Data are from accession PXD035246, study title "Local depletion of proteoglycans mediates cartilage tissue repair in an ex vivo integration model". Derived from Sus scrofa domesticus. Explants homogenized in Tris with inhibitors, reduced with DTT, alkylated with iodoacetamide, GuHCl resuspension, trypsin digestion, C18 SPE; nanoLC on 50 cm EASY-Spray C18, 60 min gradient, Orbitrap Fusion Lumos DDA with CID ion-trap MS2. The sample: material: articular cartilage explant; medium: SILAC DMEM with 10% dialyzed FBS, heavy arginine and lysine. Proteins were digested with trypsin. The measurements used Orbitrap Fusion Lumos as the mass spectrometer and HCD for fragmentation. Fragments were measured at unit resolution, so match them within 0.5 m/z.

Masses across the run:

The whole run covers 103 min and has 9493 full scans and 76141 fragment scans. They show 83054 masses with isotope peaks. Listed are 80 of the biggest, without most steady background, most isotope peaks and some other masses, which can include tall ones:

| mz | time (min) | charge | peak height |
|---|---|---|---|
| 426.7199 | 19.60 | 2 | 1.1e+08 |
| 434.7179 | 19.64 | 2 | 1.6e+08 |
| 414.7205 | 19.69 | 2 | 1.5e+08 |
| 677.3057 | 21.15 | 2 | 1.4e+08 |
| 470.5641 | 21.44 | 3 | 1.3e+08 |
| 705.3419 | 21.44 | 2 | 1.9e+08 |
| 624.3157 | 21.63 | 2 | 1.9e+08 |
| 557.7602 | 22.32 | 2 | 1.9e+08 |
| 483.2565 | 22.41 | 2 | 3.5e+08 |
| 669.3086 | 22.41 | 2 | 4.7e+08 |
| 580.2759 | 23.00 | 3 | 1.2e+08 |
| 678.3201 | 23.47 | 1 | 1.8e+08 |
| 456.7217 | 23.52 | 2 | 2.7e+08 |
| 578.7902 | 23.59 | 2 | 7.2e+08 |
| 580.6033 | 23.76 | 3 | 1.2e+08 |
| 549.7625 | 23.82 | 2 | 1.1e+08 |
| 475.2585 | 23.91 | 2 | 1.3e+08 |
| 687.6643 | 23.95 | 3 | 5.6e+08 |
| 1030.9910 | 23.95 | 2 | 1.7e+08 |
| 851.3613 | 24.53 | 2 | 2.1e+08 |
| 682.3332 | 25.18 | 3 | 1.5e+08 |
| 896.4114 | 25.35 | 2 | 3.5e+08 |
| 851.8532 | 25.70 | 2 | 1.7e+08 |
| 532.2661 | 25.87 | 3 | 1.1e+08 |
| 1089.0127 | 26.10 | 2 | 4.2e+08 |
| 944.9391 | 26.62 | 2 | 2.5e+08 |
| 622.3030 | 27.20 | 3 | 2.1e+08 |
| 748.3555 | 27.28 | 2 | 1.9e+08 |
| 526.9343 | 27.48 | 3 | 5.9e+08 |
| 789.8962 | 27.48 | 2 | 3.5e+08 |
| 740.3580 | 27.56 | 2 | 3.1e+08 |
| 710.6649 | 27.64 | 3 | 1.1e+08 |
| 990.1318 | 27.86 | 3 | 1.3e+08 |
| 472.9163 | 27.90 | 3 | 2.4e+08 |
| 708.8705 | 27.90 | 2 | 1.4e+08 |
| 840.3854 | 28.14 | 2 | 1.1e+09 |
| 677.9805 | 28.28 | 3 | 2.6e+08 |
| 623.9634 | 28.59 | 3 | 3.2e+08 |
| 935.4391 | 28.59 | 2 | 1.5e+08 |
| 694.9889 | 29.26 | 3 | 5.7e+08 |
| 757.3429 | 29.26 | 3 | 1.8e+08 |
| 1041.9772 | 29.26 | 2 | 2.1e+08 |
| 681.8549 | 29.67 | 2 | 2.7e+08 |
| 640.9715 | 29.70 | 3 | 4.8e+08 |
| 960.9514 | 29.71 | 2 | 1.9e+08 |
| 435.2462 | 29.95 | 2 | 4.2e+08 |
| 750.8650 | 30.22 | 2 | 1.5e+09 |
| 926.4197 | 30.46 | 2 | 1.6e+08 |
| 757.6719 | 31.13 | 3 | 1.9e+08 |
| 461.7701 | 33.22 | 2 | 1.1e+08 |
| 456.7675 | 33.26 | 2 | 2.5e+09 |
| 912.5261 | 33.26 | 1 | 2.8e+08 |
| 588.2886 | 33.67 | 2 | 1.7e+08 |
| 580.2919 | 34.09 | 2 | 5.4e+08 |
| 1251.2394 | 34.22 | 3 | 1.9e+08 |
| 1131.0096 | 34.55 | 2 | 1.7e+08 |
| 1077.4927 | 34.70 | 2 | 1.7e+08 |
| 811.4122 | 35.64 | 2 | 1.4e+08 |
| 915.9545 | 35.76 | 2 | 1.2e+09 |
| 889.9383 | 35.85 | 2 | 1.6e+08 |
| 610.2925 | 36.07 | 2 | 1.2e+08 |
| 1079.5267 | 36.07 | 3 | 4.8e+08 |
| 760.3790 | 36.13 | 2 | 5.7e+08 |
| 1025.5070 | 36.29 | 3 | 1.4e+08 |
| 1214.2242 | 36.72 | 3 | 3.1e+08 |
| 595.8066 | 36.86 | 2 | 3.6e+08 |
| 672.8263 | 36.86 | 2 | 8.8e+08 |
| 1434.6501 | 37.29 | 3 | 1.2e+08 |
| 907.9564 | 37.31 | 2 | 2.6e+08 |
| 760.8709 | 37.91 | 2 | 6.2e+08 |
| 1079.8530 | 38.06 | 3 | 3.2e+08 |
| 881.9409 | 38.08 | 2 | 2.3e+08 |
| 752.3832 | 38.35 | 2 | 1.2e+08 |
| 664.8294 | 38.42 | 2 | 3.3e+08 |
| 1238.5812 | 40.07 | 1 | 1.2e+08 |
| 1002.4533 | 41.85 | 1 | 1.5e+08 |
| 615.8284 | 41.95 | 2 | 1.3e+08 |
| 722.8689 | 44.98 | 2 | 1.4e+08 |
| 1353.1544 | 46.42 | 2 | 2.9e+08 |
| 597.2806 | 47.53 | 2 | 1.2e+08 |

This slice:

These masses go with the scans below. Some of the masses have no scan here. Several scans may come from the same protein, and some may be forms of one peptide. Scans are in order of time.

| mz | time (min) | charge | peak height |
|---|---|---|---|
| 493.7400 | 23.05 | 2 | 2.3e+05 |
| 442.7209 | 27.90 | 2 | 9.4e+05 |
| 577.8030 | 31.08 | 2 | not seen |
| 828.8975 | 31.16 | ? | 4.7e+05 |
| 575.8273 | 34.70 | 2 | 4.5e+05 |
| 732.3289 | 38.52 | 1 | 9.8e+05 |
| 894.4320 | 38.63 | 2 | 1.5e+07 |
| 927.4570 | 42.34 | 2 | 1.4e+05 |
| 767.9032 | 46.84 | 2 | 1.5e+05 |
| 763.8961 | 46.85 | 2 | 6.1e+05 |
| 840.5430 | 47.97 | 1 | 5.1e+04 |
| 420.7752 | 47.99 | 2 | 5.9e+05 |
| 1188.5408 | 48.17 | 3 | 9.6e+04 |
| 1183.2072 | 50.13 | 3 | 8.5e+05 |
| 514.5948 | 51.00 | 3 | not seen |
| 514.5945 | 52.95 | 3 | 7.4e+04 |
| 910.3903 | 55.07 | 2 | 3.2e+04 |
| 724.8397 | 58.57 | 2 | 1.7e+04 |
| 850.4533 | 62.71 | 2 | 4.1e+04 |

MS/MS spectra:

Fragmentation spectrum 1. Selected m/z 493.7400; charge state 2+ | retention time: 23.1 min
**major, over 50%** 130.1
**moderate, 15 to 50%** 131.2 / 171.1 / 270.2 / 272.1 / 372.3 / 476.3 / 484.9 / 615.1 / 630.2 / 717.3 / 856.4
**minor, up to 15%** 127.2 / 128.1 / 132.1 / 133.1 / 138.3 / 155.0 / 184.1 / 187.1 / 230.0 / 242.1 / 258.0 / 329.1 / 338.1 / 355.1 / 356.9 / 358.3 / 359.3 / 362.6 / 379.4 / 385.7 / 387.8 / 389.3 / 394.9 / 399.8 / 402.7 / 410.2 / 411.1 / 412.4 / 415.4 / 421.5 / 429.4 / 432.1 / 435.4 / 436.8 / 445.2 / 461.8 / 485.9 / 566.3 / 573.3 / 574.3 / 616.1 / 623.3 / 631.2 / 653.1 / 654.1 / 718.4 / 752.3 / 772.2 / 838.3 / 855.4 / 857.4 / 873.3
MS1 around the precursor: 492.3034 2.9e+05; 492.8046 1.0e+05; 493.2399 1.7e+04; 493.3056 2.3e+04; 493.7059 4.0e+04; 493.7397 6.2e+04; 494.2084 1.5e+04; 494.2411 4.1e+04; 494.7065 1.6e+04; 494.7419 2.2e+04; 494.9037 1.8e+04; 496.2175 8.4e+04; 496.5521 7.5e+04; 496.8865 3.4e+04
Candidate sequences: no peptide assigned

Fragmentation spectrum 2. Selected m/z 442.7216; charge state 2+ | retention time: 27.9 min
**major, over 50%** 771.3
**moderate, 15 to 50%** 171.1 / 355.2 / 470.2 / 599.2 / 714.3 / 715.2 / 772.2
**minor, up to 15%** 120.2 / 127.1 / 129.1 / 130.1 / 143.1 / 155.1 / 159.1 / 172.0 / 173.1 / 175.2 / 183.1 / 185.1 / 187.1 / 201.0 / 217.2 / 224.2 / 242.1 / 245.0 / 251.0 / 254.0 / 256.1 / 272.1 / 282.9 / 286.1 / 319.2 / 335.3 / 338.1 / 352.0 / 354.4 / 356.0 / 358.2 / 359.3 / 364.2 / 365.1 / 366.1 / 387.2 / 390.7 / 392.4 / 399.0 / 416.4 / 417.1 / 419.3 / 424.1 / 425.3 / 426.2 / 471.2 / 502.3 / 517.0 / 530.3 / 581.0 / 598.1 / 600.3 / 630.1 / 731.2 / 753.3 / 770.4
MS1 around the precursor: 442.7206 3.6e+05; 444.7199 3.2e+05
Candidate sequences:
  IGDEDIGR(+10): 0.99
Annotation:
- y1, 185.1
- y2, 242.1
- y3, 355.2
- y4, 470.2
- y5, 599.2
- y6, 714.3
- y7, 771.3
- b2, 171.1
- b3, 286.1
- b5, 530.3
- y7-H2O, 753.3
- a2, 143.1
- y3 isotope, 356.0
- y4 isotope, 471.2
- y5 isotope, 600.3
- y6 isotope, 715.2
- y7 isotope, 772.2

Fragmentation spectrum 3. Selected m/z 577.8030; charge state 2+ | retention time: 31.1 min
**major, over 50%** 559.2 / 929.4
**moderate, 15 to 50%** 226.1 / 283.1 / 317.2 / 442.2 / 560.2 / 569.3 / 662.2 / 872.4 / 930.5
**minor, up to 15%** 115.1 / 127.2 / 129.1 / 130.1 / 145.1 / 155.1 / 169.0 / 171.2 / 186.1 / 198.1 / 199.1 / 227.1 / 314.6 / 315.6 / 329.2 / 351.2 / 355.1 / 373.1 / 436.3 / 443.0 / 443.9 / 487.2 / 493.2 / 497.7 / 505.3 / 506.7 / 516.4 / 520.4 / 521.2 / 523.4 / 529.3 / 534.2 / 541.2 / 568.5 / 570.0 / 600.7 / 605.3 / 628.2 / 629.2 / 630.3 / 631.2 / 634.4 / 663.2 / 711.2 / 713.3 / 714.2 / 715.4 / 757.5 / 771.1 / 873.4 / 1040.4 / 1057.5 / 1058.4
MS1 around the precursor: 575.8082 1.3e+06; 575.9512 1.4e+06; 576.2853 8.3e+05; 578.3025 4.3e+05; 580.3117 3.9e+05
Candidate sequences: no peptide assigned

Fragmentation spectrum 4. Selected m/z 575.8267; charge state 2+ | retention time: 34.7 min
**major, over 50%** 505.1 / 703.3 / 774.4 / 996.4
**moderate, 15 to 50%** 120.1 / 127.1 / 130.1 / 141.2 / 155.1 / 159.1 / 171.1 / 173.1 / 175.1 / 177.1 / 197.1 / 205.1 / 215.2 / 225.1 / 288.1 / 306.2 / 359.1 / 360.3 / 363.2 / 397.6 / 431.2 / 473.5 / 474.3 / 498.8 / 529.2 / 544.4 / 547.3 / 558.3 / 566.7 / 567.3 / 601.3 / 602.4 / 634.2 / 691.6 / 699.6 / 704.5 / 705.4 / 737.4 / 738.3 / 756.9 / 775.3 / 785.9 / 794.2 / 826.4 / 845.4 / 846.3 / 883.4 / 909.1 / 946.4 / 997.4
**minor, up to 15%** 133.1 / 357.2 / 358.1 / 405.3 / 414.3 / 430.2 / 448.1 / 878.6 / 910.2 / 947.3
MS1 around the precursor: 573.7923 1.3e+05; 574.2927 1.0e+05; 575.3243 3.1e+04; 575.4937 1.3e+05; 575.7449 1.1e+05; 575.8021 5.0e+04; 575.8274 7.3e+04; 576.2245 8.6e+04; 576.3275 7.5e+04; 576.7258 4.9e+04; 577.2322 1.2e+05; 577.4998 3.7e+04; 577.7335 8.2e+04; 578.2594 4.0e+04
Candidate sequences:
  GFTAAGVLAAHK(+8): 0.99
Annotation:
- y1, 155.1
- y3, 363.2
- y5, 547.3
- y7, 703.3
- y8, 774.4
- y9, 845.4
- y10, 946.4
- b2, 205.1
- b5, 448.1
- b6, 505.1
- b11, 996.4
- b11++, 498.8
- y5-H2O, 529.2
- b3-H2O, 288.1
- b4-H2O, 359.1
- b5-H2O, 430.2
- a2, 177.1
- precursor-H2O++, 566.7
- y7 isotope, 704.5
- y8 isotope, 775.3
- y9 isotope, 846.3
- y10 isotope, 947.3
- b11 isotope, 997.4

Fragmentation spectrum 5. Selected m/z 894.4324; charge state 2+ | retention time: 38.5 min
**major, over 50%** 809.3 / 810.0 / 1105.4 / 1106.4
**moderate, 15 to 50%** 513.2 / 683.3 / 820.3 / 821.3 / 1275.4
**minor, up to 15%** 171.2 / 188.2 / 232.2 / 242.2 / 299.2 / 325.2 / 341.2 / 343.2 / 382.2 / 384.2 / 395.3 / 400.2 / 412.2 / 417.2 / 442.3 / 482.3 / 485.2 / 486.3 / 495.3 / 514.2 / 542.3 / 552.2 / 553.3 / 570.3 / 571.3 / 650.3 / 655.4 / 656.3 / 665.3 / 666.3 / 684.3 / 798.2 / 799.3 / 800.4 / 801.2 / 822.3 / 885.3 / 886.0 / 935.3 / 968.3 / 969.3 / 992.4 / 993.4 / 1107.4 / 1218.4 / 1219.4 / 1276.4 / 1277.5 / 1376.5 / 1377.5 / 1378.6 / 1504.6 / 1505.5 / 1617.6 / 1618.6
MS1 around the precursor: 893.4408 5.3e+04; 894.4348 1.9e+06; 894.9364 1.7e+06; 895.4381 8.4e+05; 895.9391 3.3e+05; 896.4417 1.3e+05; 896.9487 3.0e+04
Candidate sequences:
  GLP(ox)GATGLP(ox)GDP(ox)GPASYGR: 0.75
Annotation:
- y2, 232.2
- y3, 395.3
- y4, 482.3
- y6, 650.3
- y8, 820.3
- y9, 935.3
- y10, 992.4
- y11, 1105.4
- y13, 1275.4
- y14, 1376.5
- y17, 1617.6
- y17++, 809.3
- b2, 171.2
- b4, 341.2
- b5, 412.2
- b6, 513.2
- b7, 570.3
- b8, 683.3
- b11, 968.3
- y17-H2O++, 800.4
- b6-H2O, 495.3
- b7-H2O, 552.2
- b8-H2O, 665.3
- a5, 384.2
- a6, 485.2
- a7, 542.3
- a8, 655.4
- precursor-H2O++, 885.3
- b6 isotope, 514.2
- b7 isotope, 571.3
- b8 isotope, 684.3
- y8 isotope, 821.3
- b11 isotope, 969.3
- y10 isotope, 993.4
- y11 isotope, 1106.4
- y13 isotope, 1276.4
- y14 isotope, 1377.5
- y17 isotope, 1618.6

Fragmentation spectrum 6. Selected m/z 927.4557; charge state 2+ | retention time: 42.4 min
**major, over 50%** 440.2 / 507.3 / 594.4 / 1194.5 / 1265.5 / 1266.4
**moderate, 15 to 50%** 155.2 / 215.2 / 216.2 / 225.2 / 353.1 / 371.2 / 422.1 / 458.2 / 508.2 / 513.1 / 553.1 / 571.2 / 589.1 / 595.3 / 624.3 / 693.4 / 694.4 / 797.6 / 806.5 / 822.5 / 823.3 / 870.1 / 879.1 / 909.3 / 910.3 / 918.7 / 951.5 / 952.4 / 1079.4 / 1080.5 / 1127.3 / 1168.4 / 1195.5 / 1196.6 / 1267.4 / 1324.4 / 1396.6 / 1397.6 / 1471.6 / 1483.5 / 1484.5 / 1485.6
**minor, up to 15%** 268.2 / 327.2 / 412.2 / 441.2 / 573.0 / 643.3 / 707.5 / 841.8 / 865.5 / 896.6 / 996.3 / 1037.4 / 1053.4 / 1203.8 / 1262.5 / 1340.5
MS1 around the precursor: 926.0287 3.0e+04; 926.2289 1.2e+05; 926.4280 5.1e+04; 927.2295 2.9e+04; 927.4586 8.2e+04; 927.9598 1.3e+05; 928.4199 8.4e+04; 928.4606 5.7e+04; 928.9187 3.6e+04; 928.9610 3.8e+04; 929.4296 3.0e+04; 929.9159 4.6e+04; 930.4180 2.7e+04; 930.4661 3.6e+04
Candidate sequences:
  ELQSMADQEEVSPAAIK(+8): 0.99
Annotation:
- y1, 155.2
- y2, 268.2
- y5, 507.3
- y6, 594.4
- y7, 693.4
- y8, 822.5
- y9, 951.5
- y10, 1079.4
- y11, 1194.5
- y12, 1265.5
- y13, 1396.6
- y14, 1483.5
- y15++, 806.5
- b3, 371.2
- b4, 458.2
- b5, 589.1
- b2-H2O, 225.2
- b3-H2O, 353.1
- b4-H2O, 440.2
- b5-H2O, 571.2
- b6-NH3, 643.3
- a2, 215.2
- precursor-H2O++, 918.7
- y5 isotope, 508.2
- y6 isotope, 595.3
- y8 isotope, 823.3
- y9 isotope, 952.4
- y10 isotope, 1080.5
- y11 isotope, 1195.5
- y12 isotope, 1266.4

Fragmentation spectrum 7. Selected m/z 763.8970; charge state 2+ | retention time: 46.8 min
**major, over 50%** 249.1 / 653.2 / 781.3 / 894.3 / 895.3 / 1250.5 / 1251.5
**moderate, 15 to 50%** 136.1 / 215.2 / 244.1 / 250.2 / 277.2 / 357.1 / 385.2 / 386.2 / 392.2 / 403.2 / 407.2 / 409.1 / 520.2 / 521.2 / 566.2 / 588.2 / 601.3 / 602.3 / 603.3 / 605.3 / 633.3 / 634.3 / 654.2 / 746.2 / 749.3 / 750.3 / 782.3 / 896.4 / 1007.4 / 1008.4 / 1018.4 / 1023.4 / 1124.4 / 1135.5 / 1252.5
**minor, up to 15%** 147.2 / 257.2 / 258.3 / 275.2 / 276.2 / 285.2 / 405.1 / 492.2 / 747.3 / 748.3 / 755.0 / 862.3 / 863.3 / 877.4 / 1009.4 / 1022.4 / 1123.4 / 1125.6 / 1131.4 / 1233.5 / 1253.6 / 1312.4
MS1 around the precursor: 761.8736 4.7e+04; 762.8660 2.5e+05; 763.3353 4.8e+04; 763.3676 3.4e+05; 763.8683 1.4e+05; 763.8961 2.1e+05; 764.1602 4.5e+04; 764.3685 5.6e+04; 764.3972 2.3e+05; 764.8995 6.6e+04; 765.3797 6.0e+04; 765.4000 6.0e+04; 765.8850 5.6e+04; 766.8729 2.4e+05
Candidate sequences:
  LYDQLLQSYQQK: 0.99
Annotation:
- y2, 275.2
- y3, 403.2
- y4, 566.2
- y5, 653.2
- y6, 781.3
- y7, 894.3
- y8, 1007.4
- y9, 1135.5
- y10, 1250.5
- b2, 277.2
- b4, 520.2
- b5, 633.3
- b6, 746.2
- b9, 1124.4
- y10-NH3, 1233.5
- a2, 249.1
- a5, 605.3
- precursor-H2O++, 755.0
- immonium Y, 136.1
- b4 isotope, 521.2
- b6 isotope, 747.3
- y7 isotope, 895.3
- y8 isotope, 1008.4
- b9 isotope, 1125.6
- y10 isotope, 1251.5

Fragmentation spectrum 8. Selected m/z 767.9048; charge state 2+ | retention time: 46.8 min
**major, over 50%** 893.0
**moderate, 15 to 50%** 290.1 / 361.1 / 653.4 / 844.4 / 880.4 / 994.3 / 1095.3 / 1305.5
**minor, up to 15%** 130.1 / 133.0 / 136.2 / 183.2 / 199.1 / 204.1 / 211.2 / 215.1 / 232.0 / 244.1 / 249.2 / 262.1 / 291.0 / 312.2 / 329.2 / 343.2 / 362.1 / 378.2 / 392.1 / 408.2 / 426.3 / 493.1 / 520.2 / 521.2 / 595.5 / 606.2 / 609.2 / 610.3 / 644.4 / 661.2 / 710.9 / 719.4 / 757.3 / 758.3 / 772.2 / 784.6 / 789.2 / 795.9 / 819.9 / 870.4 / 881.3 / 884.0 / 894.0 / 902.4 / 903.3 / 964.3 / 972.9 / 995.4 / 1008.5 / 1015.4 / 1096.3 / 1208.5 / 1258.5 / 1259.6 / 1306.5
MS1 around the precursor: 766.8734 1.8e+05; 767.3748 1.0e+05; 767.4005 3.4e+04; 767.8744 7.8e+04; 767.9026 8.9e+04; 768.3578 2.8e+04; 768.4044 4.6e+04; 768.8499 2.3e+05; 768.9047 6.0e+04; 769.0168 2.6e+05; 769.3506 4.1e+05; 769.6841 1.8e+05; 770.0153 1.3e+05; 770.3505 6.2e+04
Compared with scan 7, this peptide measures about 8.02 Da heavier. Shared peaks include scan 7's b4. Moved by the same mass: scan 7's y5 to 661.2, y6 to 789.2, y7 to 902.4, y8 to 1015.4, y10 to 1258.5.
Candidate sequences:
  LYDQLLQSYQQK(+8): 0.55
Annotation:
- y5, 661.2
- y6, 789.2
- y7, 902.4
- y8, 1015.4
- y10, 1258.5
- b3, 392.1
- b4, 520.2
- y6-NH3, 772.2
- a2, 249.2
- y7 isotope, 903.3
- y10 isotope, 1259.6

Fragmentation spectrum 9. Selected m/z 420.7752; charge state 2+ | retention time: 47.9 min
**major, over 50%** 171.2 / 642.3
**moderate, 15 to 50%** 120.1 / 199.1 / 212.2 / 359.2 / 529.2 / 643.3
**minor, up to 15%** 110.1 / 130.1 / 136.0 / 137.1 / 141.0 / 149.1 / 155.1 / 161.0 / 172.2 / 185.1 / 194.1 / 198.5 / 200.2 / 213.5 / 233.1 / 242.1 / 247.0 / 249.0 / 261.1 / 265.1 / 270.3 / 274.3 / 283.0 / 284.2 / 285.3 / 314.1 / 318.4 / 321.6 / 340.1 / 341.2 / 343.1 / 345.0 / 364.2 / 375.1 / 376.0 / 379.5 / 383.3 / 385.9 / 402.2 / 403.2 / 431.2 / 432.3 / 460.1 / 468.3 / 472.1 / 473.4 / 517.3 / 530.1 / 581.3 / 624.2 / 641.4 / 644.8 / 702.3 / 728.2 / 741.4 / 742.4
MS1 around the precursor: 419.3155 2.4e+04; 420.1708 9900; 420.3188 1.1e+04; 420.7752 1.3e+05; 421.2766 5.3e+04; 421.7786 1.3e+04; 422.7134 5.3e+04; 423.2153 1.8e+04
Candidate sequences:
  VVIGLFGK(+8): 0.99
Annotation:
- y1, 155.1
- y2, 212.2
- y3, 359.2
- y5, 529.2
- y6, 642.3
- y7, 741.4
- b2, 199.1
- y1-H2O, 137.1
- y2-H2O, 194.1
- a2, 171.2
- a3, 284.2
- immonium F, 120.1
- y5 isotope, 530.1
- y6 isotope, 643.3

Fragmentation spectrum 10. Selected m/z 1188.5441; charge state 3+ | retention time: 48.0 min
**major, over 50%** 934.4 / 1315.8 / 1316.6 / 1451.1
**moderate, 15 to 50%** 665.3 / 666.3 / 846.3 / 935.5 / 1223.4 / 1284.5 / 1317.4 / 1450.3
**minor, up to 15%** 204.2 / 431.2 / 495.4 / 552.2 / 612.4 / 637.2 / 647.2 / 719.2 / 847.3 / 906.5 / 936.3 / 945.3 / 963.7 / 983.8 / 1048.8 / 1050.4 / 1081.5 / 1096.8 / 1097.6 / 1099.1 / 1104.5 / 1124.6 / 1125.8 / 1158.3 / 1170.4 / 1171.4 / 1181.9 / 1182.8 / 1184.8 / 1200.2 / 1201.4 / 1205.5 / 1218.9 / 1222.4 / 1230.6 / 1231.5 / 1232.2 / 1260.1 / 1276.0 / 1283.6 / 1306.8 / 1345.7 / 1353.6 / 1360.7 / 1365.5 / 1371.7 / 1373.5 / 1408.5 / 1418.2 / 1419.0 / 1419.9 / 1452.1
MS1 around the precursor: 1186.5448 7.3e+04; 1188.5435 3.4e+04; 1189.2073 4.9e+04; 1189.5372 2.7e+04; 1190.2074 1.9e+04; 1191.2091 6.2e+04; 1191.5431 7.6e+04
Candidate sequences:
  GPP(ox)GVAGIP(ox)GVP(ox)GPP(ox)GPP(ox)GP(ox)PGFC(cam)EPASC(cam)TM(ox)QAGQR: 0.20
  GP(ox)PGVAGIP(ox)GVP(ox)GPP(ox)GPP(ox)GPP(ox)GFC(cam)EPASC(cam)TM(ox)QAGQR: 0.15
These differ only in where the modification sits.
Annotation (first sequence):
- y4, 431.2
- y11, 1222.4
- y17++, 963.7
- y20++, 1096.8
- y22++, 1181.9
- y23++, 1230.6
- y25++, 1315.8
- y28++, 1450.3
- b6, 495.4
- b7, 552.2
- b8, 665.3
- b11, 934.4
- b13, 1104.5
- b16, 1371.7
- b25++, 1171.4
- y11-NH3, 1205.5
- b8-H2O, 647.2
- b16-H2O, 1353.6
- precursor-H2O+++, 1182.8
- b8 isotope, 666.3
- b11 isotope, 935.5

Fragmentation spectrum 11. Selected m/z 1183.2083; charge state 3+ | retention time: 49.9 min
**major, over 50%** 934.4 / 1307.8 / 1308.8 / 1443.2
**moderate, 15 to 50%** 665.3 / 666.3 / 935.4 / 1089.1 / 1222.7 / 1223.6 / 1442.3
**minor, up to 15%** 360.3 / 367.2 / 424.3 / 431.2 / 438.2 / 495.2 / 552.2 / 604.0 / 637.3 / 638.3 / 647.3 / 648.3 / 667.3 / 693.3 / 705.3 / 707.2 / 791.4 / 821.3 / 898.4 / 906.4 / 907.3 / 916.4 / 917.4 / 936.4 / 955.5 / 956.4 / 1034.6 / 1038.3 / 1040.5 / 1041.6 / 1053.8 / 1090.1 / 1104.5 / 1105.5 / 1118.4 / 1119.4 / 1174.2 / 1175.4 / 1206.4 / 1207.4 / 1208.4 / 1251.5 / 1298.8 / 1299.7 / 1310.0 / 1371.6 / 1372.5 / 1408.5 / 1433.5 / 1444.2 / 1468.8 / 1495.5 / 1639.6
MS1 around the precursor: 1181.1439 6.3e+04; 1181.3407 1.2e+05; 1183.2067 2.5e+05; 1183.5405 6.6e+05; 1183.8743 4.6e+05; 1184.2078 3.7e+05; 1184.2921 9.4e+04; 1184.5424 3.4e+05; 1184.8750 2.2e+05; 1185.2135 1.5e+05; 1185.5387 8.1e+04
Candidate sequences:
  GPP(ox)GVAGIP(ox)GVP(ox)GPP(ox)GPP(ox)GPP(ox)GFC(cam)EPASC(cam)TMQAGQR: 0.70
Annotation:
- y3, 360.3
- y4, 431.2
- y9, 1038.3
- y11, 1206.4
- y13, 1495.5
- y17++, 955.5
- y19++, 1040.5
- y20++, 1089.1
- y23++, 1222.7
- y25++, 1307.8
- y28++, 1442.3
- b5, 424.3
- b6, 495.2
- b7, 552.2
- b8, 665.3
- b11, 934.4
- b13, 1104.5
- b16, 1371.6
- b17, 1468.8
- b8-H2O, 647.3
- a8, 637.3
- a11, 906.4
- b8-H2O isotope, 648.3
- b8 isotope, 666.3
- b11 isotope, 935.4
- b13 isotope, 1105.5
- y11 isotope, 1207.4
- b16 isotope, 1372.5

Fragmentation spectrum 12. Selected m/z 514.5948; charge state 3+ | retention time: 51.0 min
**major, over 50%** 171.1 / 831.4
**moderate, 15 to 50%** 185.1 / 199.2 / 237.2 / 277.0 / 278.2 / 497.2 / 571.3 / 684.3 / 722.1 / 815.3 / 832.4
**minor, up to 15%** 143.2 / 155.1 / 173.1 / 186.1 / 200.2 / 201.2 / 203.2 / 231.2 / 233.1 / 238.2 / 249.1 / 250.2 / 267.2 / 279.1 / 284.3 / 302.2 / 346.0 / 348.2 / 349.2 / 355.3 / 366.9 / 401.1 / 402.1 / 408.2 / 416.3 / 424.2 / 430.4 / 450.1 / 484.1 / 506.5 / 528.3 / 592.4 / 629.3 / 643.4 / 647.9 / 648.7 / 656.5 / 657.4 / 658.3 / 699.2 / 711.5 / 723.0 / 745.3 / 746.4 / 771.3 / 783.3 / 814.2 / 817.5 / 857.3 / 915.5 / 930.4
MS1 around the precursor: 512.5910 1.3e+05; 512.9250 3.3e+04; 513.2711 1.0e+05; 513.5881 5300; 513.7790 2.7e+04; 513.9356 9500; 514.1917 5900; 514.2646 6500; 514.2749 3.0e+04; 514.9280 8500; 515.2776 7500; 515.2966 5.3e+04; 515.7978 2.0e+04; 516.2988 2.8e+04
Candidate sequences:
  VMQEHFAAMAASLK(+8): 0.65
Annotation:
- y1, 155.1
- y3, 355.3
- y5, 497.2
- y7, 699.2
- y11++, 592.4
- y12++, 656.5
- y13++, 722.1
- b2, 231.2
- y2-H2O, 250.2
- y4-H2O, 408.2
- a2, 203.2

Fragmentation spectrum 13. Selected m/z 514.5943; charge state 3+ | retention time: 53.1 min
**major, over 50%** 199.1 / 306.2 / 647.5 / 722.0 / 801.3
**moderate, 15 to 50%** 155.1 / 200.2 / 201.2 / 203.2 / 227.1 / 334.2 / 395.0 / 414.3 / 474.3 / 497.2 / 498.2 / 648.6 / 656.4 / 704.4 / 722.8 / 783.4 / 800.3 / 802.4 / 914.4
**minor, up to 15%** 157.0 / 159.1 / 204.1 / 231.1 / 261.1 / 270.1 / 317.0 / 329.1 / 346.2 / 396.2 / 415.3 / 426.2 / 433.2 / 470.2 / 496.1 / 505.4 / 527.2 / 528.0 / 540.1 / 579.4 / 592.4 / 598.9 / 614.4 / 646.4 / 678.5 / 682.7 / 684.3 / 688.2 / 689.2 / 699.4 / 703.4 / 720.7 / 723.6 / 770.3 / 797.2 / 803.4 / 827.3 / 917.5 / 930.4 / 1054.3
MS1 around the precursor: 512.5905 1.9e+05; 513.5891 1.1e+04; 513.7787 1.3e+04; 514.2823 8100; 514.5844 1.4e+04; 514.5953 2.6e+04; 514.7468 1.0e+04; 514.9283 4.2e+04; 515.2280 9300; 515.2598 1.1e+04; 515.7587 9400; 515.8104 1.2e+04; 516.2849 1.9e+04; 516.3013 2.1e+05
Candidate sequences:
  VMQEHFAAMAASLK(+8): 0.99
Annotation:
- y1, 155.1
- y4, 426.2
- y5, 497.2
- y7, 699.4
- y8, 770.3
- y9, 917.5
- y10++, 528.0
- y11++, 592.4
- y12++, 656.4
- y13++, 722.0
- b2, 231.1
- b8, 914.4
- y12-H2O++, 647.5
- b4-H2O, 470.2
- a2, 203.2

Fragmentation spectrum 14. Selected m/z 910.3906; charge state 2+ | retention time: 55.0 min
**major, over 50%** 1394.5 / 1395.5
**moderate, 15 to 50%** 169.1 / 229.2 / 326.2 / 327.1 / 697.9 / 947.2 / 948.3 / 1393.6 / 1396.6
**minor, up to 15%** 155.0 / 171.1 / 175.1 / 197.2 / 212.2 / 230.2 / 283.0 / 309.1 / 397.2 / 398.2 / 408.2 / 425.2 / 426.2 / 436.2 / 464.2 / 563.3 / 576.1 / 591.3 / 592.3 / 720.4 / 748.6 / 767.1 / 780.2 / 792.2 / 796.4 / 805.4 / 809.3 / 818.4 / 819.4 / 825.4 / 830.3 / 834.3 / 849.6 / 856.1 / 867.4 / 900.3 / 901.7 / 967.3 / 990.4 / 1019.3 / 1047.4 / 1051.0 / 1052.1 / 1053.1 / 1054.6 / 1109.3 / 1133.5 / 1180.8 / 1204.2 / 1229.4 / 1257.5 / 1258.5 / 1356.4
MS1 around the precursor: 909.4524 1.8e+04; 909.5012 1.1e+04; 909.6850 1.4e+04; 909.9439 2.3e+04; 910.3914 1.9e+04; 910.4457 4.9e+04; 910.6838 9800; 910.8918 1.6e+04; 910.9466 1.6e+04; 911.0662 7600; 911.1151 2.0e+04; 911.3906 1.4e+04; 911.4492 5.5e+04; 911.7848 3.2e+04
Candidate sequences:
  (pyro)-QQSHVMDIMEDSFNR: 0.80
  (pyro)-QQSVHMDIMEDSFNR: 0.05
Two adjacent residues could be the other way round.
Annotation (first sequence):
- y1, 175.1
- y10, 1257.5
- b4, 464.2
- b5, 563.3
- b7, 809.3
- b3-H2O, 309.1
- b7-NH3, 792.2
- a2, 212.2
- precursor-H2O++, 901.7

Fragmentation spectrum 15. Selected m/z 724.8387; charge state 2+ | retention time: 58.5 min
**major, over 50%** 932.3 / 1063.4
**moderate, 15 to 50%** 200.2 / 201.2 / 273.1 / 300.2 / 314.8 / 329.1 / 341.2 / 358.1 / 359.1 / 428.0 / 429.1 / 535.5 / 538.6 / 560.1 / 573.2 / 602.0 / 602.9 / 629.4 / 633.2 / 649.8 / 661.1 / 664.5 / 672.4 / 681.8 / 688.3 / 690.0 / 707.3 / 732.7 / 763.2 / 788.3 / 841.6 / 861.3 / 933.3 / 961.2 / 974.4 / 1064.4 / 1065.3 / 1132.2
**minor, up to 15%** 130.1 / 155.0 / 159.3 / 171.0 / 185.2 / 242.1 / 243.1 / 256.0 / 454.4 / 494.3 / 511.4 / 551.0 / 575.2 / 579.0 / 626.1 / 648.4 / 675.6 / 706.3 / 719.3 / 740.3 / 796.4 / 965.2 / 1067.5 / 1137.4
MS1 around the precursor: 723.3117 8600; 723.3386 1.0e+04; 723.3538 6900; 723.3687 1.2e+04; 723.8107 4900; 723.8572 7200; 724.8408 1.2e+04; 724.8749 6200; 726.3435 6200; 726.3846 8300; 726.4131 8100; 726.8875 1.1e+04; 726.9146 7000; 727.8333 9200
Candidate sequences:
  ASNIMDELFQDR(+10): 0.99
Annotation:
- y1, 185.2
- y2, 300.2
- y4, 575.2
- y5, 688.3
- y7, 932.3
- y8, 1063.4
- b3, 273.1
- b3-NH3, 256.0
- a4, 358.1
- y7 isotope, 933.3
- y8 isotope, 1064.4

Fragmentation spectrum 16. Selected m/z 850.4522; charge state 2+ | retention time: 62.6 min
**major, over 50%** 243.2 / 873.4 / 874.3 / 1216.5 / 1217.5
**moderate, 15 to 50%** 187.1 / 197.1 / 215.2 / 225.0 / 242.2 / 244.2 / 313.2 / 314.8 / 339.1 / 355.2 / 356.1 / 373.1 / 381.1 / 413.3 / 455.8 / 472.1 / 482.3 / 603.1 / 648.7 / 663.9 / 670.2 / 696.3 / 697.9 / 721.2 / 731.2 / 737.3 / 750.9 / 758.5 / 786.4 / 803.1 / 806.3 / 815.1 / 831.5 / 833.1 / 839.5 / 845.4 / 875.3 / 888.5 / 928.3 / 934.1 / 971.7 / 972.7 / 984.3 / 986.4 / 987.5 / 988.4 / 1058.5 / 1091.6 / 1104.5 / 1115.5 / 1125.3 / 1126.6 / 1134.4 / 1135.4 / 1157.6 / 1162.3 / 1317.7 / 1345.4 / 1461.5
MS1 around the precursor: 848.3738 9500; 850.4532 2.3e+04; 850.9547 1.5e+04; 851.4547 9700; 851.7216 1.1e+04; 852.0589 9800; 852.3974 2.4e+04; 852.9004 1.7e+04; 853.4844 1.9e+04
Candidate sequences:
  ELLQTELSGFLDAQK(+8): 0.99
Annotation:
- y7, 786.4
- y8, 873.4
- y9, 986.4
- y10, 1115.5
- y11, 1216.5
- b2, 243.2
- b3, 356.1
- b2-H2O, 225.0
- b3-NH3, 339.1
- b6-H2O, 696.3
- a2, 215.2
- y9 isotope, 987.5

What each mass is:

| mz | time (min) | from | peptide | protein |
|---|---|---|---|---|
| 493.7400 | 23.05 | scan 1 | unknown | - |
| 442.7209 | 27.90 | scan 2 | IGDEDIGR(+10) | PPIB |
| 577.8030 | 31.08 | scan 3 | unknown | - |
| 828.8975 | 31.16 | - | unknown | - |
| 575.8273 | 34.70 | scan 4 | GFTAAGVLAAHK(+8) | Pyrroline-5-carboxylate reductase (A0A480MHV6) |
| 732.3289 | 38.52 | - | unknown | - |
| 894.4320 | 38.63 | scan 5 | GLP(ox)GATGLP(ox)GDP(ox)GPASYGR (uncertain) | COL9A1, if the peptide is right |
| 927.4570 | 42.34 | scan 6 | ELQSMADQEEVSPAAIK(+8) | Pyrroline-5-carboxylate reductase (A0A480MHV6) |
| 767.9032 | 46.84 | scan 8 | LYDQLLQSYQQK(+8) (uncertain) | CLU, if the peptide is right |
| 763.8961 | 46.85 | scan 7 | LYDQLLQSYQQK | CLU |
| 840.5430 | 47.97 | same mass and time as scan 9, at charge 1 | VVIGLFGK(+8) | PPIB |
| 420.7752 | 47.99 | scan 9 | VVIGLFGK(+8) | PPIB |
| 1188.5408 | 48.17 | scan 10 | GPP(ox)GVAGIP(ox)GVP(ox)GPP(ox)GPP(ox)GP(ox)PGFC(cam)EPASC(cam)TM(ox)QAGQR (only a guess) | COL9A1, if the peptide is right |
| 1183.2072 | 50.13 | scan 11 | GPP(ox)GVAGIP(ox)GVP(ox)GPP(ox)GPP(ox)GPP(ox)GFC(cam)EPASC(cam)TMQAGQR (uncertain) | COL9A1, if the peptide is right |
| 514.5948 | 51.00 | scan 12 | VMQEHFAAMAASLK(+8) (uncertain) | COL9A1, if the peptide is right |
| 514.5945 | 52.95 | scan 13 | VMQEHFAAMAASLK(+8) | COL9A1 |
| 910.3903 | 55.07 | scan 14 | (pyro)-QQSHVMDIMEDSFNR (uncertain) | CLU, if the peptide is right |
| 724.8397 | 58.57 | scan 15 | ASNIMDELFQDR(+10) | CLU |
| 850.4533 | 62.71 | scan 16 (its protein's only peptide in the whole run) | ELLQTELSGFLDAQK(+8) | S100A1 (rests on one peptide) |

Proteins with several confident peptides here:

- Scans 2 and 9: 2 peptides of Peptidyl-prolyl cis-trans isomerase (PPIB, A0A286ZW70). These scans cover residues 52-67 of its 216 residues.
- Scans 4 and 6: 2 peptides of Pyrroline-5-carboxylate reductase (A0A480MHV6). These scans cover residues 170-181 and 419-435 of its 472 residues.
- Scans 7 and 15: 2 peptides of Clusterin (CLU, Q29549). These scans cover residues 183-194 and 339-350 of its 446 residues. Scans 8 and 14 may belong here too.